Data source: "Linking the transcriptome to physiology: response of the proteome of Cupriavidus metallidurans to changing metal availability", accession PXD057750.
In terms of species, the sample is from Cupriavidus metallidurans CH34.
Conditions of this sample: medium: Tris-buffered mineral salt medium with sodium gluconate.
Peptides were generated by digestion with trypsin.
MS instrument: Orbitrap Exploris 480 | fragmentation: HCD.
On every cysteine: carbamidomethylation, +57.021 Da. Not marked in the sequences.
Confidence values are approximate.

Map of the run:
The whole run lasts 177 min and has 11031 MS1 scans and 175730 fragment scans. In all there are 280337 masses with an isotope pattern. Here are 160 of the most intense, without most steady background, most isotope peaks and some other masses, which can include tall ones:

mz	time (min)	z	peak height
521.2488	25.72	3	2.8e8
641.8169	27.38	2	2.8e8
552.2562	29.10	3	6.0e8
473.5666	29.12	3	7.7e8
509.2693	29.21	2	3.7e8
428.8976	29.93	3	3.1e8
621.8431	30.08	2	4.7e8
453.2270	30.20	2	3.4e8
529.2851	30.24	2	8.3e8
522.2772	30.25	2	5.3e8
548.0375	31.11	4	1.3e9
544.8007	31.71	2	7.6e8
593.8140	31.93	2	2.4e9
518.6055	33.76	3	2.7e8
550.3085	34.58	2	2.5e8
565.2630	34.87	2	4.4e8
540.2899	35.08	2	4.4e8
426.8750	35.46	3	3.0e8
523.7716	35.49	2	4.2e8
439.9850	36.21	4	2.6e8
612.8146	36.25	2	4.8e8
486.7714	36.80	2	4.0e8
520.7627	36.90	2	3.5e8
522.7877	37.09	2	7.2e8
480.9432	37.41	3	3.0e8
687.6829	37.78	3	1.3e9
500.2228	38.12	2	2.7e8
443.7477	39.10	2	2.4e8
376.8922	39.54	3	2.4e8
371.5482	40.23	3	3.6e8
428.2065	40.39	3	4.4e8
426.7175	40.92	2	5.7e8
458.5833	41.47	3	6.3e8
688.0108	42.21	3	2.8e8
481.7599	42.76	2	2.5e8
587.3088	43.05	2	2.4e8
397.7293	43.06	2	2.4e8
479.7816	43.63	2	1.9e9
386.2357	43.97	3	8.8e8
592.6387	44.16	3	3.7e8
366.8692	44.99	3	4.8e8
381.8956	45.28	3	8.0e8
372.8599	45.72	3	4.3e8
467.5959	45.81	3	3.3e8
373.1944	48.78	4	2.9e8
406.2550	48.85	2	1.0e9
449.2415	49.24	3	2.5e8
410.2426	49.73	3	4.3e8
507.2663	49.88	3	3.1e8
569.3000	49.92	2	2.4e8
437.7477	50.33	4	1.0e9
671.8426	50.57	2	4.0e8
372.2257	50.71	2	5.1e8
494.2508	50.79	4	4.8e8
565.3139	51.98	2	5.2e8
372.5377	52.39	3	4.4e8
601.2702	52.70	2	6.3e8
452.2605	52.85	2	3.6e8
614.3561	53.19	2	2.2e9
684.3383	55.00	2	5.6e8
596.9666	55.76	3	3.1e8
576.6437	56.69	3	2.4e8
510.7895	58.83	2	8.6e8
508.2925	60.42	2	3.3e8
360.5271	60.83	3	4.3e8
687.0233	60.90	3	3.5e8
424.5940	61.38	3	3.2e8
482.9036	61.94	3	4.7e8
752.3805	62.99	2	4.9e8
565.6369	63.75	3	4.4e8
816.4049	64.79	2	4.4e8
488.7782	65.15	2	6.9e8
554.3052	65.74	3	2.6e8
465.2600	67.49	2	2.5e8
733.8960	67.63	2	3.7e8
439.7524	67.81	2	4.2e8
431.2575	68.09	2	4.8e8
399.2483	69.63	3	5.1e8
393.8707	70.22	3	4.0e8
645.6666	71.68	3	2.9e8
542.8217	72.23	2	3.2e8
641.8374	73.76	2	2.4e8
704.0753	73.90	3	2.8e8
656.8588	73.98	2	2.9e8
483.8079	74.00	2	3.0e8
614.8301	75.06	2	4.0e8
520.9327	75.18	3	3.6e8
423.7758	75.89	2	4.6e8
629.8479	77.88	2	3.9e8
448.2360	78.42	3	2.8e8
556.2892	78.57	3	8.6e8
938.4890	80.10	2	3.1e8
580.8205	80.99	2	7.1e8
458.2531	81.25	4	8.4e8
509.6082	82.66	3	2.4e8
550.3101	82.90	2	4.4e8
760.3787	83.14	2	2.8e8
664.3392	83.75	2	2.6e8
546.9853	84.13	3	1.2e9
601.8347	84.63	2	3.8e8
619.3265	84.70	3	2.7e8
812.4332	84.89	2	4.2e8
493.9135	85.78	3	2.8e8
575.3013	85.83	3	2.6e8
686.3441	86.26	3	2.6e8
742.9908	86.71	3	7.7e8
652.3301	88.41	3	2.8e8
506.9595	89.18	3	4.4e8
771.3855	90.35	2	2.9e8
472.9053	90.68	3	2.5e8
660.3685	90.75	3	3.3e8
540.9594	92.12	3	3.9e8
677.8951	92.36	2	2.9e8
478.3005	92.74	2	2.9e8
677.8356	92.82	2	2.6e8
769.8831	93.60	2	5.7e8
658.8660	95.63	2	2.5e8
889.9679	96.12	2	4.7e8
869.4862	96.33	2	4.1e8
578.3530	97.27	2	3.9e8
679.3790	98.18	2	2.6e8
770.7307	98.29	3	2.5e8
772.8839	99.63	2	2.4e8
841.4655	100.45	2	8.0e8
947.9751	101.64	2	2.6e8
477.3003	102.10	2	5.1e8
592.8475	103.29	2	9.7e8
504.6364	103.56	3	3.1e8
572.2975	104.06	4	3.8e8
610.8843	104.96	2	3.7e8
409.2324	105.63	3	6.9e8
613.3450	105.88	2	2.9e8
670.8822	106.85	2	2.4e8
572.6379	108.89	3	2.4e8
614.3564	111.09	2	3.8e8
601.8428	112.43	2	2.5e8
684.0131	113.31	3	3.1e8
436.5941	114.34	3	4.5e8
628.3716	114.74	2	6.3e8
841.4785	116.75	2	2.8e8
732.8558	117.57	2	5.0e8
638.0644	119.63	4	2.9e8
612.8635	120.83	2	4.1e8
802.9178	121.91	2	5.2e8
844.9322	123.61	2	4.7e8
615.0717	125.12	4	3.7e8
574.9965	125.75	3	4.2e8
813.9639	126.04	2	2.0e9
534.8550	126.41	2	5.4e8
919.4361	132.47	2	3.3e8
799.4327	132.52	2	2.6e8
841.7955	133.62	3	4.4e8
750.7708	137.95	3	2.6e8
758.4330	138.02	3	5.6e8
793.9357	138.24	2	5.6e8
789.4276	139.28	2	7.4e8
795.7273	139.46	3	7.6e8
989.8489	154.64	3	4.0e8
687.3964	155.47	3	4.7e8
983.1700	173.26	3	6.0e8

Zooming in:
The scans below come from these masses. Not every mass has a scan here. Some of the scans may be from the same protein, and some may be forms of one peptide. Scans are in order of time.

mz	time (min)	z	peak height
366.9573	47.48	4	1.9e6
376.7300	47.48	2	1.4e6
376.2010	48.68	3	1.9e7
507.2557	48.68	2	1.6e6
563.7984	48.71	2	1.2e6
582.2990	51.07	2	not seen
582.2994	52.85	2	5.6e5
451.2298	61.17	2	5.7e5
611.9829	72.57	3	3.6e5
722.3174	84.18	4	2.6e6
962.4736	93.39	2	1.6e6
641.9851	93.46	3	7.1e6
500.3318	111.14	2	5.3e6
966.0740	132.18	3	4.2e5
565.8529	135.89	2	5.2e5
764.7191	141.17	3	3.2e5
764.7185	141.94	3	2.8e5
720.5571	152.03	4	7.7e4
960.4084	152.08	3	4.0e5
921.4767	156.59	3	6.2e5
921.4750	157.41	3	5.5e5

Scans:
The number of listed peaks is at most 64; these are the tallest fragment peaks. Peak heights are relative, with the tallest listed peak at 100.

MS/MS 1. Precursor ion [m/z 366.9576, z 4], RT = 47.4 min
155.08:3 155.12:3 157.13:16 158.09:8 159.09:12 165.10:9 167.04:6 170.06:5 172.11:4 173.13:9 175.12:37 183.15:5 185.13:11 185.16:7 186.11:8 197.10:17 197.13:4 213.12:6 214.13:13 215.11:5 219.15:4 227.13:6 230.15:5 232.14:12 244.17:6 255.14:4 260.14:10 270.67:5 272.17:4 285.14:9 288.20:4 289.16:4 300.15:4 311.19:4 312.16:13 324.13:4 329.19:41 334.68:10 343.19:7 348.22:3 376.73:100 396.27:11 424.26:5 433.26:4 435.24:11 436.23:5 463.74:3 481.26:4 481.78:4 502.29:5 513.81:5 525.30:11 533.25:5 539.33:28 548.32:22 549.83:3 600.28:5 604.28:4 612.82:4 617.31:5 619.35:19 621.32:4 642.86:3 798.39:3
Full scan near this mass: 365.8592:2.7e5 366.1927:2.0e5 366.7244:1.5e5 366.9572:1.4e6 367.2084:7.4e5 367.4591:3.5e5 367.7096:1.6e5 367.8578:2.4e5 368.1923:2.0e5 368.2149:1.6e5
Peak identities:
155.08,internal PG
158.09,y1-NH3
159.09,imm(W)
165.10,y3++
175.12,y1
213.12,b2-NH3
214.13,y2-H2O
215.11,y2-NH3
230.15,b2
232.14,y2
311.19,y3-H2O
312.16,y3-NH3
329.19,y3
348.22,y6++
376.73,y7++
424.26,y4-H2O
463.74,b8++
525.30,y10++
539.33,y5
600.28,b5
Putative peptide: KTWD[Dehydrated]SIGRPLPGR
Assignment confidence: 0.45
Runners-up: KTWDS[Dehydrated]IGRPLPGR, probability 0.40
Localization is not certain.
Protein: Dihydrofolate reductase (folA, Q1LK80)

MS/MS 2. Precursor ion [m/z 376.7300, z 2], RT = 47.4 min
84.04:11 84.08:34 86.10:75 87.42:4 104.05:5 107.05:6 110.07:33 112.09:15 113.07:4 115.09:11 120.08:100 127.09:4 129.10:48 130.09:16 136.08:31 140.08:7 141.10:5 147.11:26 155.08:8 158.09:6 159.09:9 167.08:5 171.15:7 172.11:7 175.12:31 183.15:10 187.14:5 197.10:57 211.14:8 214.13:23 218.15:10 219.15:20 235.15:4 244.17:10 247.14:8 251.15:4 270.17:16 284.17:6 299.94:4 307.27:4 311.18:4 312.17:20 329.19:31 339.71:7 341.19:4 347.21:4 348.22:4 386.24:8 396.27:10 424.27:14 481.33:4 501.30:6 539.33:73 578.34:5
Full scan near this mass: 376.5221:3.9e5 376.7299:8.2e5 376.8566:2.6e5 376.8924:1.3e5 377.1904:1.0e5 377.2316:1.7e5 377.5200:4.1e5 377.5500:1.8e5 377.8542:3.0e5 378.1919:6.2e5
Peak identities:
86.10,imm(L/I)
112.09,imm(R-NH3)
127.09,internal PG-CO
155.08,internal PG
158.09,y1-NH3
175.12,y1
183.15,internal PL-CO
197.10,b2-NH3
211.14,internal PL
214.13,b2
270.17,y5++
311.18,b3
312.17,y3-NH3
329.19,y3
339.71,y6-NH3++
348.22,y6++
396.27,a4
424.27,b4
539.33,y5
578.34,b6
Putative peptide: GRPLPGR
Assignment confidence: 0.95
Protein: Dihydrofolate reductase (folA, Q1LK80)

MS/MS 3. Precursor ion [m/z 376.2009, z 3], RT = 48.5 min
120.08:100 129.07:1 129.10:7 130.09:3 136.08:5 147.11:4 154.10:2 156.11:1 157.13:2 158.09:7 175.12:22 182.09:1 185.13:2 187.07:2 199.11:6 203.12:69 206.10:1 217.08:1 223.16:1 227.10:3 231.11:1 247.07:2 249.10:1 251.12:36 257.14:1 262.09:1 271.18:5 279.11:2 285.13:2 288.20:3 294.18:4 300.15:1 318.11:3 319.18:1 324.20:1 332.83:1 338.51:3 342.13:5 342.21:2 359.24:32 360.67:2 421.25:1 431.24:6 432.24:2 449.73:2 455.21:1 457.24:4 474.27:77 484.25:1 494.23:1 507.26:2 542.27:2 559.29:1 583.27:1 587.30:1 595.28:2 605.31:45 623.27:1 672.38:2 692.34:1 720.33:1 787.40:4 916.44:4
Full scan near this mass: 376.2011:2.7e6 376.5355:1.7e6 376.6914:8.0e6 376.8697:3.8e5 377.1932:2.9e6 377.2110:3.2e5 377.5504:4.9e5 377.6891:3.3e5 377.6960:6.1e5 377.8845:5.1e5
Peak identities:
120.08,imm(F)
129.10,y1-H2O
130.09,y1-NH3
147.11,y1
294.18,y2
338.51,y8+++
342.13,internal PED
431.24,y3
449.73,y7-H2O++
455.21,b4
494.23,internal DLQH
507.26,y8++
542.27,y4-NH3
559.29,y4
583.27,internal PEDLQ
672.38,y5
720.33,internal PEDLQH
787.40,y6
916.44,y7
Putative peptide: LPEDLQHFK
Assignment confidence: 0.99
Protein: Dihydrofolate reductase (folA, Q1LK80)

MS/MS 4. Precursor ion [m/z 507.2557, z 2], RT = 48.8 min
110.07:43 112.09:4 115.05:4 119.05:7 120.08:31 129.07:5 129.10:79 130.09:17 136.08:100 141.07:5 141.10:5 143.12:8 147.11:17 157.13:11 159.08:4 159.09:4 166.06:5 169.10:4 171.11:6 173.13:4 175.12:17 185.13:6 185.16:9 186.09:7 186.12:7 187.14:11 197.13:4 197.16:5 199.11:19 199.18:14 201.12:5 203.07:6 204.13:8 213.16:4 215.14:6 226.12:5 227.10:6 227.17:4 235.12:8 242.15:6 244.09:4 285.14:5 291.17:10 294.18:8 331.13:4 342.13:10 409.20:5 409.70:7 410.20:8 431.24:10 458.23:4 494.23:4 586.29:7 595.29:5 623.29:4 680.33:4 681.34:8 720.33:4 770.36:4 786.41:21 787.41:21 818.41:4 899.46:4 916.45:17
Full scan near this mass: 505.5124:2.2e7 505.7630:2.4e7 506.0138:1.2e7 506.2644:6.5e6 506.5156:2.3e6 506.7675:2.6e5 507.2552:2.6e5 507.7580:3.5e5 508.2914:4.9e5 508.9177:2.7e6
Relative to scan 3, this peptide measures about 113.08 Da lighter. The two peak together, so the shorter may have broken off the longer in the ion source. Shared peaks include that scan's y1, y2, y3, y6 and y7. Shifted by that mass: that scan's b4 to 342.13 (b3 here).
Peak identities:
110.07,imm(H)
120.08,imm(F)
129.10,y1-H2O
130.09,y1-NH3
147.11,y1
199.11,a2
227.10,b2
294.18,y2
342.13,b3
431.24,y3
494.23,internal DLQH
720.33,b6
787.41,y6
916.45,y7
Putative peptide: PEDLQHFK
Assignment confidence: 0.99
Protein: Dihydrofolate reductase (folA, Q1LK80)

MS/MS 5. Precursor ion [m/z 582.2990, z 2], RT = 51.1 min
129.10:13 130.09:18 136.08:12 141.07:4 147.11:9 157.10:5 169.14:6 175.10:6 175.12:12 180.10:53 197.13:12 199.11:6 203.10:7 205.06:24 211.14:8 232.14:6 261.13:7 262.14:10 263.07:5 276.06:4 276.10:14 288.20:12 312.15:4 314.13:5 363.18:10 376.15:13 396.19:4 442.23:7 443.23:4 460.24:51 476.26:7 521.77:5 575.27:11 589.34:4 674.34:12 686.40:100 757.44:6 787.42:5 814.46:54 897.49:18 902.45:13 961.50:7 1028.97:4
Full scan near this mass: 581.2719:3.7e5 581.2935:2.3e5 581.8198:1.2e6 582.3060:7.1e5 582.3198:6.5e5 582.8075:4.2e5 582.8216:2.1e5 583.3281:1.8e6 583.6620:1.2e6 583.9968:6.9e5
Peak identities:
175.10,a2
175.12,y1
203.10,b2
232.14,y2
276.10,internal M[Oxidation]GA
363.18,y3
476.26,y4
589.34,y5
686.40,y6
757.44,y7
814.46,y8
961.50,y9
Putative peptide: TTM[Oxidation]GAPIIMGR
Assignment confidence: 0.99
Protein: Dihydrofolate reductase (folA, Q1LK80)
Probably mixed in: LM[Oxidation]DIVDPTDK/2 at m/z 581.79, with y1 147.11, b2 261.13, y2 262.14, b3 376.15, y4 460.24, y5 575.27, y6 674.34, y7 787.42, y8 902.45

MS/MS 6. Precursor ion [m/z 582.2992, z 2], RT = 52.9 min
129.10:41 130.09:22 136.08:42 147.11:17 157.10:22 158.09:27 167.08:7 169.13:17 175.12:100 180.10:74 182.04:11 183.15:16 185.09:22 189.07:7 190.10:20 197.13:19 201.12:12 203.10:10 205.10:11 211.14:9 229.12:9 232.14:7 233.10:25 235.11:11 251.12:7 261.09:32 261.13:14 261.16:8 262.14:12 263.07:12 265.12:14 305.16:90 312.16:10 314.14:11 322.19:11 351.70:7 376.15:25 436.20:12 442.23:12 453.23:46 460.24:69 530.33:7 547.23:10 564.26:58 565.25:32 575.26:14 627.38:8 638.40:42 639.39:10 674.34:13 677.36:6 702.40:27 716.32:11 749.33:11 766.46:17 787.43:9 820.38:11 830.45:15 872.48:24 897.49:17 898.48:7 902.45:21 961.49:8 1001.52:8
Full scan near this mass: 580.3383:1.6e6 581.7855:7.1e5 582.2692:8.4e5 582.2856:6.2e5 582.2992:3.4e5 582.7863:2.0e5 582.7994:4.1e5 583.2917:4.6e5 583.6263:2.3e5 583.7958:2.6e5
Same precursor as scan 5, but 2 min later. A modification may sit on another residue here, which would move the fragments between the two sites. Recurring here: scan 5's b2, y1, y2 and y9.
Peak identities:
158.09,y1-NH3
175.12,y1
185.09,b2-H2O
203.10,b2
232.14,y2
351.70,y6++
638.40,y6-CH4SO
702.40,y6
766.46,y8-CH4SO
830.45,y8
897.49,y9-CH4SO
961.49,y9
Putative peptide: TTMGAPIIM[Oxidation]GR
Assignment confidence: 0.99
Protein: Dihydrofolate reductase (folA, Q1LK80)
Probably mixed in: LM[Oxidation]DIVDPTDK/2 at m/z 581.79, with y1 147.11, b2 261.13, y2 262.14, b3 376.15, y4 460.24, y5 575.26, y6 674.34, y8 902.45

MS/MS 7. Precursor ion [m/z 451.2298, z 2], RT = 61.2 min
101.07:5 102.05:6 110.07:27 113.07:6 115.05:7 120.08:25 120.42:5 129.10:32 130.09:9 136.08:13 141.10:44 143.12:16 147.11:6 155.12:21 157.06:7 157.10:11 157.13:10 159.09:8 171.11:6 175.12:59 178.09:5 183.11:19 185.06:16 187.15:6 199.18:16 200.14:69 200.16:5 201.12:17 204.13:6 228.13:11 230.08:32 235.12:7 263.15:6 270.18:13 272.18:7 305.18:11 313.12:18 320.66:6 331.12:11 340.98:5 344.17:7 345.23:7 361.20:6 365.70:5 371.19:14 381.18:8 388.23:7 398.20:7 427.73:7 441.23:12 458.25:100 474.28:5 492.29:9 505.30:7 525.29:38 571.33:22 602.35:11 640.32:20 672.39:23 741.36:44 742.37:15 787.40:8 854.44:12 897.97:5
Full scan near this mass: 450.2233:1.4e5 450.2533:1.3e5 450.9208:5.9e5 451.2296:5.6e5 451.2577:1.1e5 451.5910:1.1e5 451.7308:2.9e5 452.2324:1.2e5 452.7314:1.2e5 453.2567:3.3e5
Peak identities:
159.09,imm(W)
175.12,y1
230.08,b2
313.12,b3-H2O
331.12,b3
344.17,y2-NH3
361.20,y2
441.23,y3-NH3
458.25,y3
571.33,y4
672.39,y5
787.40,y6
Putative peptide: NN[Deamidated]TLPWR
Assignment confidence: 0.80
Runners-up: N[Deamidated]NTLPWR, probability 0.15
Localization is not certain.
Protein: Dihydrofolate reductase (folA, Q1LK80)

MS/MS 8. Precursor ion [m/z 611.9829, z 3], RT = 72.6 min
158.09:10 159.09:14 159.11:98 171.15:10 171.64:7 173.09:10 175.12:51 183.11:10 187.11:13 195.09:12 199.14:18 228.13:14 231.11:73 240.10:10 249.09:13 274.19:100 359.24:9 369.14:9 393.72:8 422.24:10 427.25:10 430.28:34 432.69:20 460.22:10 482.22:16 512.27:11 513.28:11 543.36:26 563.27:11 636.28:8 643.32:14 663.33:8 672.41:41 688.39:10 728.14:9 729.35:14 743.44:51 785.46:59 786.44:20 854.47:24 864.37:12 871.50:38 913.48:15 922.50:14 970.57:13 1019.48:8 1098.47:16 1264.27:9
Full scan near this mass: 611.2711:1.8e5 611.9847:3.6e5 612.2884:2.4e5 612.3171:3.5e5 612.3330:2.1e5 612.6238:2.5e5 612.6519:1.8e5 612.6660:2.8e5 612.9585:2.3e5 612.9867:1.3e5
Peak identities:
158.09,y1-NH3
175.12,y1
249.09,b2
359.24,y3
427.25,y8-H2O++
430.28,y4
432.69,b7++
460.22,b4-H2O
482.22,b8++
543.36,y5
672.41,y6
729.35,b13-H2O++
743.44,y7
854.47,y8-NH3
864.37,b7
871.50,y8
970.57,y9
Putative peptide: TM[Oxidation]KTEEQVQAEIAALR
Assignment confidence: 0.99
Protein: Uncharacterized protein (Rmet_5042, Q1LD72)

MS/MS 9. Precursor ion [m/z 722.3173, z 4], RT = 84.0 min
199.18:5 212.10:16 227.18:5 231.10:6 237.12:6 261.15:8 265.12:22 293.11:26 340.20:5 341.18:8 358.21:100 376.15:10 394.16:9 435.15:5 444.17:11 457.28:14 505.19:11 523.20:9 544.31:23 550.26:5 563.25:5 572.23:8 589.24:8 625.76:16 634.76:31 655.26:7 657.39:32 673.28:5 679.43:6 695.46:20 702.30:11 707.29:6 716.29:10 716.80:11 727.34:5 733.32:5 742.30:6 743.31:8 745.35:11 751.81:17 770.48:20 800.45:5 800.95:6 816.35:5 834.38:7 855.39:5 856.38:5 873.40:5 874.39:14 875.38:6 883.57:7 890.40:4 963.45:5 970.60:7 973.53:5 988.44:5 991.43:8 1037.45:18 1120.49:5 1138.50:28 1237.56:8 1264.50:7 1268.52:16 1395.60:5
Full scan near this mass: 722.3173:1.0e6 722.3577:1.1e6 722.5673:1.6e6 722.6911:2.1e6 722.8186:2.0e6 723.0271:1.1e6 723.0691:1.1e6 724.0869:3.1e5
Peak identities:
376.15,internal TYE-H2O
394.16,internal TYE
435.15,internal N[Deamidated]GFD
550.26,internal TYER
589.24,y6
625.76,b11-H2O++
634.76,b11++
707.29,b12-H2O++
716.29,b12++
716.80,b12++ 13C
727.34,y7-H2O
733.32,b6
743.31,b13-NH3++
745.35,y7
751.81,b13++
816.35,b7-H2O
834.38,b7
856.38,y8-H2O
874.39,y8
1037.45,y9
1120.49,y10-H2O
1138.50,y10
1237.56,y11
1268.52,b11
Putative peptide: ELHHSETN[Deamidated]GFDYAFVTYERPASGEE
Assignment confidence: 0.80
Protein: Dihydrofolate reductase (folA, Q1LK80), if the peptide is right

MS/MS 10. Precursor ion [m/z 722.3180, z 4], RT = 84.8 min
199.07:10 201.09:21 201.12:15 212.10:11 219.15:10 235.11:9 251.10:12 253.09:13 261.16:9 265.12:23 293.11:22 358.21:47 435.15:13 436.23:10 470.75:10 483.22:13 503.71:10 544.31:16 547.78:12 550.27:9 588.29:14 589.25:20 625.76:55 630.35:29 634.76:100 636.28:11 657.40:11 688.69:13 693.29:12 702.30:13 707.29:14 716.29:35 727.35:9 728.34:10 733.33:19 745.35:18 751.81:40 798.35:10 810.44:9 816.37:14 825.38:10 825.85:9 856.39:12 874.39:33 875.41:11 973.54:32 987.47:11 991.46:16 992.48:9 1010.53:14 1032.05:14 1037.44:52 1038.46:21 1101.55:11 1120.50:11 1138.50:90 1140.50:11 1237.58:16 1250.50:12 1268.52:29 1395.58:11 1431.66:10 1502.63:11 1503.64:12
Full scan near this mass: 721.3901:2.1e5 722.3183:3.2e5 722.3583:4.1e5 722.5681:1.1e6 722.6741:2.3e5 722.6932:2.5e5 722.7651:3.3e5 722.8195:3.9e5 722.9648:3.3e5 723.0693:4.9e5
Peak identities:
201.12,internal VT
235.11,internal YA
265.12,internal TY
293.11,internal YE
503.71,b9++
589.25,y6
625.76,b11-H2O++
634.76,b11++
707.29,b12-H2O++
716.29,b12++
727.35,y7-H2O
728.34,y13++
733.33,b6
745.35,y7
751.81,b13++
816.37,b7-H2O
856.39,y8-H2O
874.39,y8
1037.44,y9
1120.50,y10-H2O
1138.50,y10
1140.50,b19-H2O++
1237.58,y11
1250.50,b11-H2O
1268.52,b11
1502.63,b13
1503.64,b13 13C
Putative peptide: ELHHSETN[Deamidated]GFDYAFVTYERPASGEE
Assignment confidence: 0.80
Protein: Dihydrofolate reductase (folA, Q1LK80), if the peptide is right

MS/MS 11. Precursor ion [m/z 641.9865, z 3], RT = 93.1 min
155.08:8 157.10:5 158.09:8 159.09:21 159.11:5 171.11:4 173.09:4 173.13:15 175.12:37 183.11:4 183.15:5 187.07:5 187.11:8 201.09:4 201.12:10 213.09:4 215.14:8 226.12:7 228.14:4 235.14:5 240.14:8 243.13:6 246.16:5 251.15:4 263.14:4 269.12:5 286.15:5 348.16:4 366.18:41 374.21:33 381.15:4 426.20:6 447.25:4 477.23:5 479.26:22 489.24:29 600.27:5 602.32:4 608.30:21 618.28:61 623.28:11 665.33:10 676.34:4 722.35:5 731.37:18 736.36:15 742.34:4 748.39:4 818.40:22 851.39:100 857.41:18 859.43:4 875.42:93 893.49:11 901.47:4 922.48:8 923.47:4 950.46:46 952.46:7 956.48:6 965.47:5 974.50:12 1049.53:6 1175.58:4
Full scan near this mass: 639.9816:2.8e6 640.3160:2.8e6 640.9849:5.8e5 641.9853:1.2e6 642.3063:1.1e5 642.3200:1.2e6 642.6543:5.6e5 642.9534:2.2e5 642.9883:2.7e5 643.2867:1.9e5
Peak identities:
157.10,internal VG
158.09,y1-NH3
175.12,y1
187.07,internal EG
201.12,a2
215.14,internal IE-CO
240.14,b4++
243.13,internal IE
251.15,internal LH
286.15,y2-NH3
348.16,b3-H2O
366.18,b3
374.21,y3
426.20,b8++
479.26,b4
489.24,y4
600.27,y5-H2O
608.30,b5
618.28,y5
665.33,b6
731.37,y6
736.36,b7
818.40,y7
851.39,b8
857.41,y8-H2O
875.42,y8
950.46,b9
956.48,y9-H2O
974.50,y9
1049.53,b10
1175.58,b12-H2O
Putative peptide: DLHIEGADVVGSIEDAQR
Assignment confidence: 0.99
Protein: Dihydrofolate reductase (folA, Q1LK80)

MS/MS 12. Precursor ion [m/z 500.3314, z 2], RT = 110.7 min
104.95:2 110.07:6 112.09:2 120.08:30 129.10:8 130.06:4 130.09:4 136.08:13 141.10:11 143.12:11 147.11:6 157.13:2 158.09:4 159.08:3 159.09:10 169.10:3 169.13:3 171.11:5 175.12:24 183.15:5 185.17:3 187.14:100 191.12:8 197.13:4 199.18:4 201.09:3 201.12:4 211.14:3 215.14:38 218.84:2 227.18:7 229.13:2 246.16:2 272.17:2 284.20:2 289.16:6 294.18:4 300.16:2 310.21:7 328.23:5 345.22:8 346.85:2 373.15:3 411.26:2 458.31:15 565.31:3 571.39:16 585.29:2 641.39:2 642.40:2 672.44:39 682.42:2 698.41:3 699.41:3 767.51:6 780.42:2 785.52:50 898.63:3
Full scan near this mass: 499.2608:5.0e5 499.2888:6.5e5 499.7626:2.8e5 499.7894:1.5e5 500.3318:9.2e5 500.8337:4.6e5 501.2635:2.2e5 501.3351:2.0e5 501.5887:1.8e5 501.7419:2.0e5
Peak identities:
112.09,imm(R-NH3)
143.12,internal VA-CO
158.09,y1-NH3
171.11,internal VA
175.12,y1
187.14,a2
197.13,b2-H2O
199.18,internal LL-CO
215.14,b2
227.18,internal LL
229.13,y2-NH3
246.16,y2
284.20,internal IVA
310.21,b3-H2O
328.23,b3
345.22,y3
411.26,b4-H2O
458.31,y4
571.39,y5
672.44,y6
767.51,y7-H2O
785.52,y7
Putative peptide: TLLTLIVAR
Assignment confidence: 0.99
Protein: Dihydrofolate reductase (folA, Q1LK80)

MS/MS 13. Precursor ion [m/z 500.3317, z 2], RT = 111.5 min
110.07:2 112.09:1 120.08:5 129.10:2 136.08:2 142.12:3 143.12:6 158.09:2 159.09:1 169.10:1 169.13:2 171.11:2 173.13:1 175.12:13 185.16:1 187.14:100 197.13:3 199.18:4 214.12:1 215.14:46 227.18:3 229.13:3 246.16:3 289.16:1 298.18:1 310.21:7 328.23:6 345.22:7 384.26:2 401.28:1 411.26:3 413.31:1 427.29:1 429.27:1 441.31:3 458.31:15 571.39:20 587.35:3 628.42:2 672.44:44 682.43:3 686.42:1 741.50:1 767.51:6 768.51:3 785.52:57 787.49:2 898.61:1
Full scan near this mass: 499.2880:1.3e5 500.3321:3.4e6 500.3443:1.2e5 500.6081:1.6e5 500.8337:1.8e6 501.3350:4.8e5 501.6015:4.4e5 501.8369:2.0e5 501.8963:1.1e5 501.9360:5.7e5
The same precursor as scan 12. Shared peaks include that scan's b2, y1, y2, y3, y4, y5, y6 and y7.
Peak identities:
112.09,imm(R-NH3)
143.12,internal VA-CO
158.09,y1-NH3
171.11,internal VA
175.12,y1
187.14,a2
197.13,b2-H2O
199.18,internal LL-CO
215.14,b2
227.18,internal LL
229.13,y2-NH3
246.16,y2
310.21,b3-H2O
345.22,y3
384.26,y7-H2O++
411.26,b4-H2O
427.29,internal TLIV
429.27,b4
441.31,internal LLTL
458.31,y4
571.39,y5
672.44,y6
767.51,y7-H2O
785.52,y7
898.61,y8
Putative peptide: TLLTLIVAR
Assignment confidence: 0.99
Protein: Dihydrofolate reductase (folA, Q1LK80)

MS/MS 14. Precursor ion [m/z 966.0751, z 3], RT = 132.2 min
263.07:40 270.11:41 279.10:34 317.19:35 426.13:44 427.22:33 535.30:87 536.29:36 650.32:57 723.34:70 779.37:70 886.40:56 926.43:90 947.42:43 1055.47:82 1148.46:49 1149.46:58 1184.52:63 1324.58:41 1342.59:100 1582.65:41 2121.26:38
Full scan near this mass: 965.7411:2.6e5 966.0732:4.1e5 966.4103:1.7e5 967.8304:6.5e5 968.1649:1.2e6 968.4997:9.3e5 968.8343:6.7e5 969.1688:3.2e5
Peak identities:
263.07,internal DM[Oxidation]
317.19,y3
426.13,internal YDM[Oxidation]
535.30,y5
650.32,y6
723.34,b7
779.37,y7
886.40,b8
926.43,y8
1055.47,y9
1148.46,b10
1149.46,b10 13C
1184.52,y10
1324.58,y12-H2O
1342.59,y12
1582.65,y14-H2O
Putative peptide: GLSHDNVYDM[Oxidation]FEEGTEEFEDAFAAR isolated at M+1
Assignment confidence: 0.90
Protein: Uncharacterized protein (Rmet_5042, Q1LD72)

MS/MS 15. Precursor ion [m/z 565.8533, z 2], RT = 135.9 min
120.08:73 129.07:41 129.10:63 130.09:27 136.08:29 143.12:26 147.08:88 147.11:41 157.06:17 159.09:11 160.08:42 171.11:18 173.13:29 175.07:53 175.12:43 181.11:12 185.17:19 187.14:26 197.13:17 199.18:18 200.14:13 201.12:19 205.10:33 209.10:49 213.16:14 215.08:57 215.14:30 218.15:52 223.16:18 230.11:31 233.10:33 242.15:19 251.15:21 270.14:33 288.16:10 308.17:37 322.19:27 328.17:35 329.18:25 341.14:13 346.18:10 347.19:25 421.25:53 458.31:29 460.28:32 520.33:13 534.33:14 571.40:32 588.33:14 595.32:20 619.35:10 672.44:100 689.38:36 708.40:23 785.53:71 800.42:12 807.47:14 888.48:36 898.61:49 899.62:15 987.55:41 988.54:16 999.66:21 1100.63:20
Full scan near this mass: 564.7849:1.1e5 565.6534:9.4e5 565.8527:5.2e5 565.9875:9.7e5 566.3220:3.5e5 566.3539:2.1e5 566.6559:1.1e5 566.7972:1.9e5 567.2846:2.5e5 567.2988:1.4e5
Against scan 13, this peptide measures about 131.04 Da heavier. Shared peaks include scan 13's y1, y4, y5, y6, y7 and y8. Moved by the same mass: scan 13's b2 to 346.18 (b3 here).
Peak identities:
175.12,y1
205.10,a2
215.08,b2-H2O
233.10,b2
328.17,b3-H2O
346.18,b3
458.31,y4
571.40,y5
672.44,y6
785.53,y7
898.61,y8
999.66,y9
Putative peptide: MTLLTLIVAR
Assignment confidence: 0.99
Protein: Dihydrofolate reductase (folA, Q1LK80)
Probably mixed in: SSLVAHLVAQTQLEAK/3 at m/z 565.65, with y1 147.11, b2 175.07, y2 218.15, b3 288.16, y4 460.28, y5 588.33, b6 595.32, y6 689.38, b7 708.40, b8 807.47, y8 888.48, y9 987.55, y10 1100.63

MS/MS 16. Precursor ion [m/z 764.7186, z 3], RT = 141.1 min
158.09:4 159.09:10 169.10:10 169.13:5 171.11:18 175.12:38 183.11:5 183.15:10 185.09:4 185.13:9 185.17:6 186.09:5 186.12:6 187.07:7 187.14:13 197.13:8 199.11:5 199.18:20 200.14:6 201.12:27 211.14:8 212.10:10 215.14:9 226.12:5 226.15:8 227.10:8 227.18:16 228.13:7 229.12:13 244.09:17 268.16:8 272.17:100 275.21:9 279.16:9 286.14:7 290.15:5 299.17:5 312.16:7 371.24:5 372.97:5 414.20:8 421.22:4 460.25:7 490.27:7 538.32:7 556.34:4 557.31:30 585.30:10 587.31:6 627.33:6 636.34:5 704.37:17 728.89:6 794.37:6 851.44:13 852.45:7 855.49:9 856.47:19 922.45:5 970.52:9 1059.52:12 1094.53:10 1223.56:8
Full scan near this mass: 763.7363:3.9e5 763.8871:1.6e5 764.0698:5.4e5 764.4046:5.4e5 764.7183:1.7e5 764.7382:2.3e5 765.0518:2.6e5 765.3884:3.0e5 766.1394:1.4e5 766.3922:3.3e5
Peak identities:
158.09,y1-NH3
175.12,y1
199.18,a2
227.18,b2
244.09,internal GDA
268.16,internal PAV
279.16,y5++
286.14,internal ADV
290.15,y2
460.25,y4
538.32,b5-H2O
556.34,b5
557.31,y5
704.37,y6
851.44,y7
855.49,b8
970.52,b9
1094.53,y10
1223.56,y11
Putative peptide: LIVTEIDADVEGDAFFPAVDR
Assignment confidence: 0.99
Protein: Dihydrofolate reductase (folA, Q1LK80)

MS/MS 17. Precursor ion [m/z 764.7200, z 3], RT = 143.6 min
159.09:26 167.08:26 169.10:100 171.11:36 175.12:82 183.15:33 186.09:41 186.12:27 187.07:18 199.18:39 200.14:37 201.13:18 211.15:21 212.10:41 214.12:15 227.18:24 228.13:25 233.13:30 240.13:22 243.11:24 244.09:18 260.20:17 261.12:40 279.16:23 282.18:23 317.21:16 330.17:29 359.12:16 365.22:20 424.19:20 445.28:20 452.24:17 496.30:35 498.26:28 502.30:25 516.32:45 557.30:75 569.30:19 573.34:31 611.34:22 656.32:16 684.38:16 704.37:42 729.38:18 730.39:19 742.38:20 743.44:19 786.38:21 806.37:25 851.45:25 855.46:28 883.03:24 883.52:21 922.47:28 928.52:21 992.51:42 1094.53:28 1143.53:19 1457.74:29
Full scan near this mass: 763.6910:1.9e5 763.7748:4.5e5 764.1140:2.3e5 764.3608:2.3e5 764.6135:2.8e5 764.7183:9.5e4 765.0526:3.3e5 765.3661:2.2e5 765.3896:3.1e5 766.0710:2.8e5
The same precursor as scan 16, but 2 min later. Shared peaks include scan 16's b2, y1, y5, y5++, y6, y7 and y10.
Peak identities:
175.12,y1
199.18,a2
227.18,b2
244.09,internal GDA
279.16,y5++
557.30,y5
704.37,y6
851.45,y7
922.47,y8
1094.53,y10
Putative peptide: LIVTEIDADVEGDAFFPAVDR
Assignment confidence: 0.90
Protein: Dihydrofolate reductase (folA, Q1LK80)

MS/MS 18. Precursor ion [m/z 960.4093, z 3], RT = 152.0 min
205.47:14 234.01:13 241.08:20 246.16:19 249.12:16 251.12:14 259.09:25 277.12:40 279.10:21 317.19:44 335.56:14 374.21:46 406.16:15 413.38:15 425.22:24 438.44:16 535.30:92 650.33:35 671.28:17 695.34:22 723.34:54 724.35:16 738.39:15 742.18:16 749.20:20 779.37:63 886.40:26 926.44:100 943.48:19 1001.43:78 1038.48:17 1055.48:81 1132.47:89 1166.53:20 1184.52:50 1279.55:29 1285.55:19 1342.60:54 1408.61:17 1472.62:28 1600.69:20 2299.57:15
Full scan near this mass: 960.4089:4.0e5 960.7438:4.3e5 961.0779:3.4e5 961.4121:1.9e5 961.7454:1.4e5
Peak identities:
241.08,internal EE-H2O
246.16,y2
249.12,internal FE-CO
259.09,internal EE
277.12,internal FE
279.10,internal YD
317.19,y3
535.30,y5
650.33,y6
723.34,b7
779.37,y7
886.40,b8
926.44,y8
1001.43,b9
1055.48,y9
1132.47,b10
1166.53,y10-H2O
1184.52,y10
1279.55,b11
1285.55,y11
1342.60,y12
1408.61,b12
1600.69,y14
Putative peptide: GLSHDNVYDMFEEGTEEFEDAFAAR
Assignment confidence: 0.99
Protein: Uncharacterized protein (Rmet_5042, Q1LD72)

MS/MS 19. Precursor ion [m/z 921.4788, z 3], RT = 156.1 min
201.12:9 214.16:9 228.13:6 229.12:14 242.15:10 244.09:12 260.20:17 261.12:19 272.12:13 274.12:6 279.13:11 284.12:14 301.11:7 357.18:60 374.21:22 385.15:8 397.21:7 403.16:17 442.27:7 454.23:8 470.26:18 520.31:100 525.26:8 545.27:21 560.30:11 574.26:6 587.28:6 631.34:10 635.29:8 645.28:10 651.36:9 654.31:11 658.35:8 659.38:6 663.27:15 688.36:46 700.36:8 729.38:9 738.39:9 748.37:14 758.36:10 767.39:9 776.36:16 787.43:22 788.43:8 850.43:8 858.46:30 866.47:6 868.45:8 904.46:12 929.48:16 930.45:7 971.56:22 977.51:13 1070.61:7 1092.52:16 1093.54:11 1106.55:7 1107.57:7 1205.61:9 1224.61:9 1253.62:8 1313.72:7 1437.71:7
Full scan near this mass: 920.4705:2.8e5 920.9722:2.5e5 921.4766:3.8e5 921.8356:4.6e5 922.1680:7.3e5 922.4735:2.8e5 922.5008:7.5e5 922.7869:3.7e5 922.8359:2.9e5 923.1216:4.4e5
Peak identities:
274.12,b2
545.27,y5
658.35,y6
729.38,y7
929.48,y9
1092.52,y10
1205.61,y11
Putative peptide: LCIGAEQVFLIGGAQLYAEALPSADR
Assignment confidence: 0.90
Protein: Dihydrofolate reductase (folA, Q1LK80)

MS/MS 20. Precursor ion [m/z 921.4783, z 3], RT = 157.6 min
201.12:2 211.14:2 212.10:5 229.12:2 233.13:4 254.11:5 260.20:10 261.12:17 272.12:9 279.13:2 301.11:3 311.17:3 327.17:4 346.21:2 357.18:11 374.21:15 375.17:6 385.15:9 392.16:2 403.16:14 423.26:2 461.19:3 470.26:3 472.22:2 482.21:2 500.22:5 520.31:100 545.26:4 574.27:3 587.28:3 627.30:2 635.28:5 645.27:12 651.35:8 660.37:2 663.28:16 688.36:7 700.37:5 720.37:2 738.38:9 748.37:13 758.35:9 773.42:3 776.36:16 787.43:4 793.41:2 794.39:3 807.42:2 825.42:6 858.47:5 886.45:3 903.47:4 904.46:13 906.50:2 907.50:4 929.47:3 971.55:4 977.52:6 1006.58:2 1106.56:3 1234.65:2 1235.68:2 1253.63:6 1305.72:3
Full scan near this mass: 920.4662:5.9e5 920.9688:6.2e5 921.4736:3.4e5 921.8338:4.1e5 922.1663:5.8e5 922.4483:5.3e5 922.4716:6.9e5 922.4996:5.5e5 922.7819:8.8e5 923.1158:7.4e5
Peak identities:
545.26,y5
807.42,y16-H2O++
929.47,y9
Putative peptide: LCIGAEQVFLIGGAQLYAEALPSADR
Assignment confidence: 0.60
Protein: Dihydrofolate reductase (folA, Q1LK80), if the peptide is right

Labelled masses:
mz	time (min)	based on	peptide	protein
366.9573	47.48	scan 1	KTWD[Dehydrated]SIGRPLPGR (site uncertain)	folA
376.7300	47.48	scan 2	GRPLPGR	folA
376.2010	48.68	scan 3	LPEDLQHFK	folA
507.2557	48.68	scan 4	PEDLQHFK	folA
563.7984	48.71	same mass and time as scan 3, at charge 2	LPEDLQHFK	folA
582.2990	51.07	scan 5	TTM[Oxidation]GAPIIMGR	folA
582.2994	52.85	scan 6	TTMGAPIIM[Oxidation]GR	folA
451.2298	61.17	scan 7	NN[Deamidated]TLPWR (site uncertain)	folA
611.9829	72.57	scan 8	TM[Oxidation]KTEEQVQAEIAALR	Uncharacterized protein (Q1LD72)
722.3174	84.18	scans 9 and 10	ELHHSETN[Deamidated]GFDYAFVTYERPASGEE (uncertain)	folA, if the peptide is right
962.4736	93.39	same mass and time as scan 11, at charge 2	DLHIEGADVVGSIEDAQR	folA
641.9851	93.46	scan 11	DLHIEGADVVGSIEDAQR	folA
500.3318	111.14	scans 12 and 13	TLLTLIVAR	folA
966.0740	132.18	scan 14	GLSHDNVYDM[Oxidation]FEEGTEEFEDAFAAR isolated at M+1	Uncharacterized protein (Q1LD72)
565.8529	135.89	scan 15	MTLLTLIVAR	folA
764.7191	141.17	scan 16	LIVTEIDADVEGDAFFPAVDR	folA
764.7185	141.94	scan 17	LIVTEIDADVEGDAFFPAVDR	folA
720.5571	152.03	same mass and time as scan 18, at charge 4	GLSHDNVYDMFEEGTEEFEDAFAAR	Uncharacterized protein (Q1LD72)
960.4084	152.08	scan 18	GLSHDNVYDMFEEGTEEFEDAFAAR	Uncharacterized protein (Q1LD72)
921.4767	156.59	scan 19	LCIGAEQVFLIGGAQLYAEALPSADR	folA
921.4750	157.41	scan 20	LCIGAEQVFLIGGAQLYAEALPSADR (uncertain)	folA, if the peptide is right

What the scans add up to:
- Scans 1, 2, 3, 4, 5, 6, 7, 11, 12, 13, 15, 16, 17 and 19: 11 peptides of Dihydrofolate reductase (folA, Q1LK80). These scans cover residues 1-10, 19-34, 36-59 and 69-133 of its 166 residues. Scans 9, 10 and 20 may belong here too.
- Scans 8, 14 and 18: 2 peptides of Uncharacterized protein (Rmet_5042, Q1LD72). These scans cover residues 2-17 and 41-65 of its 85 residues.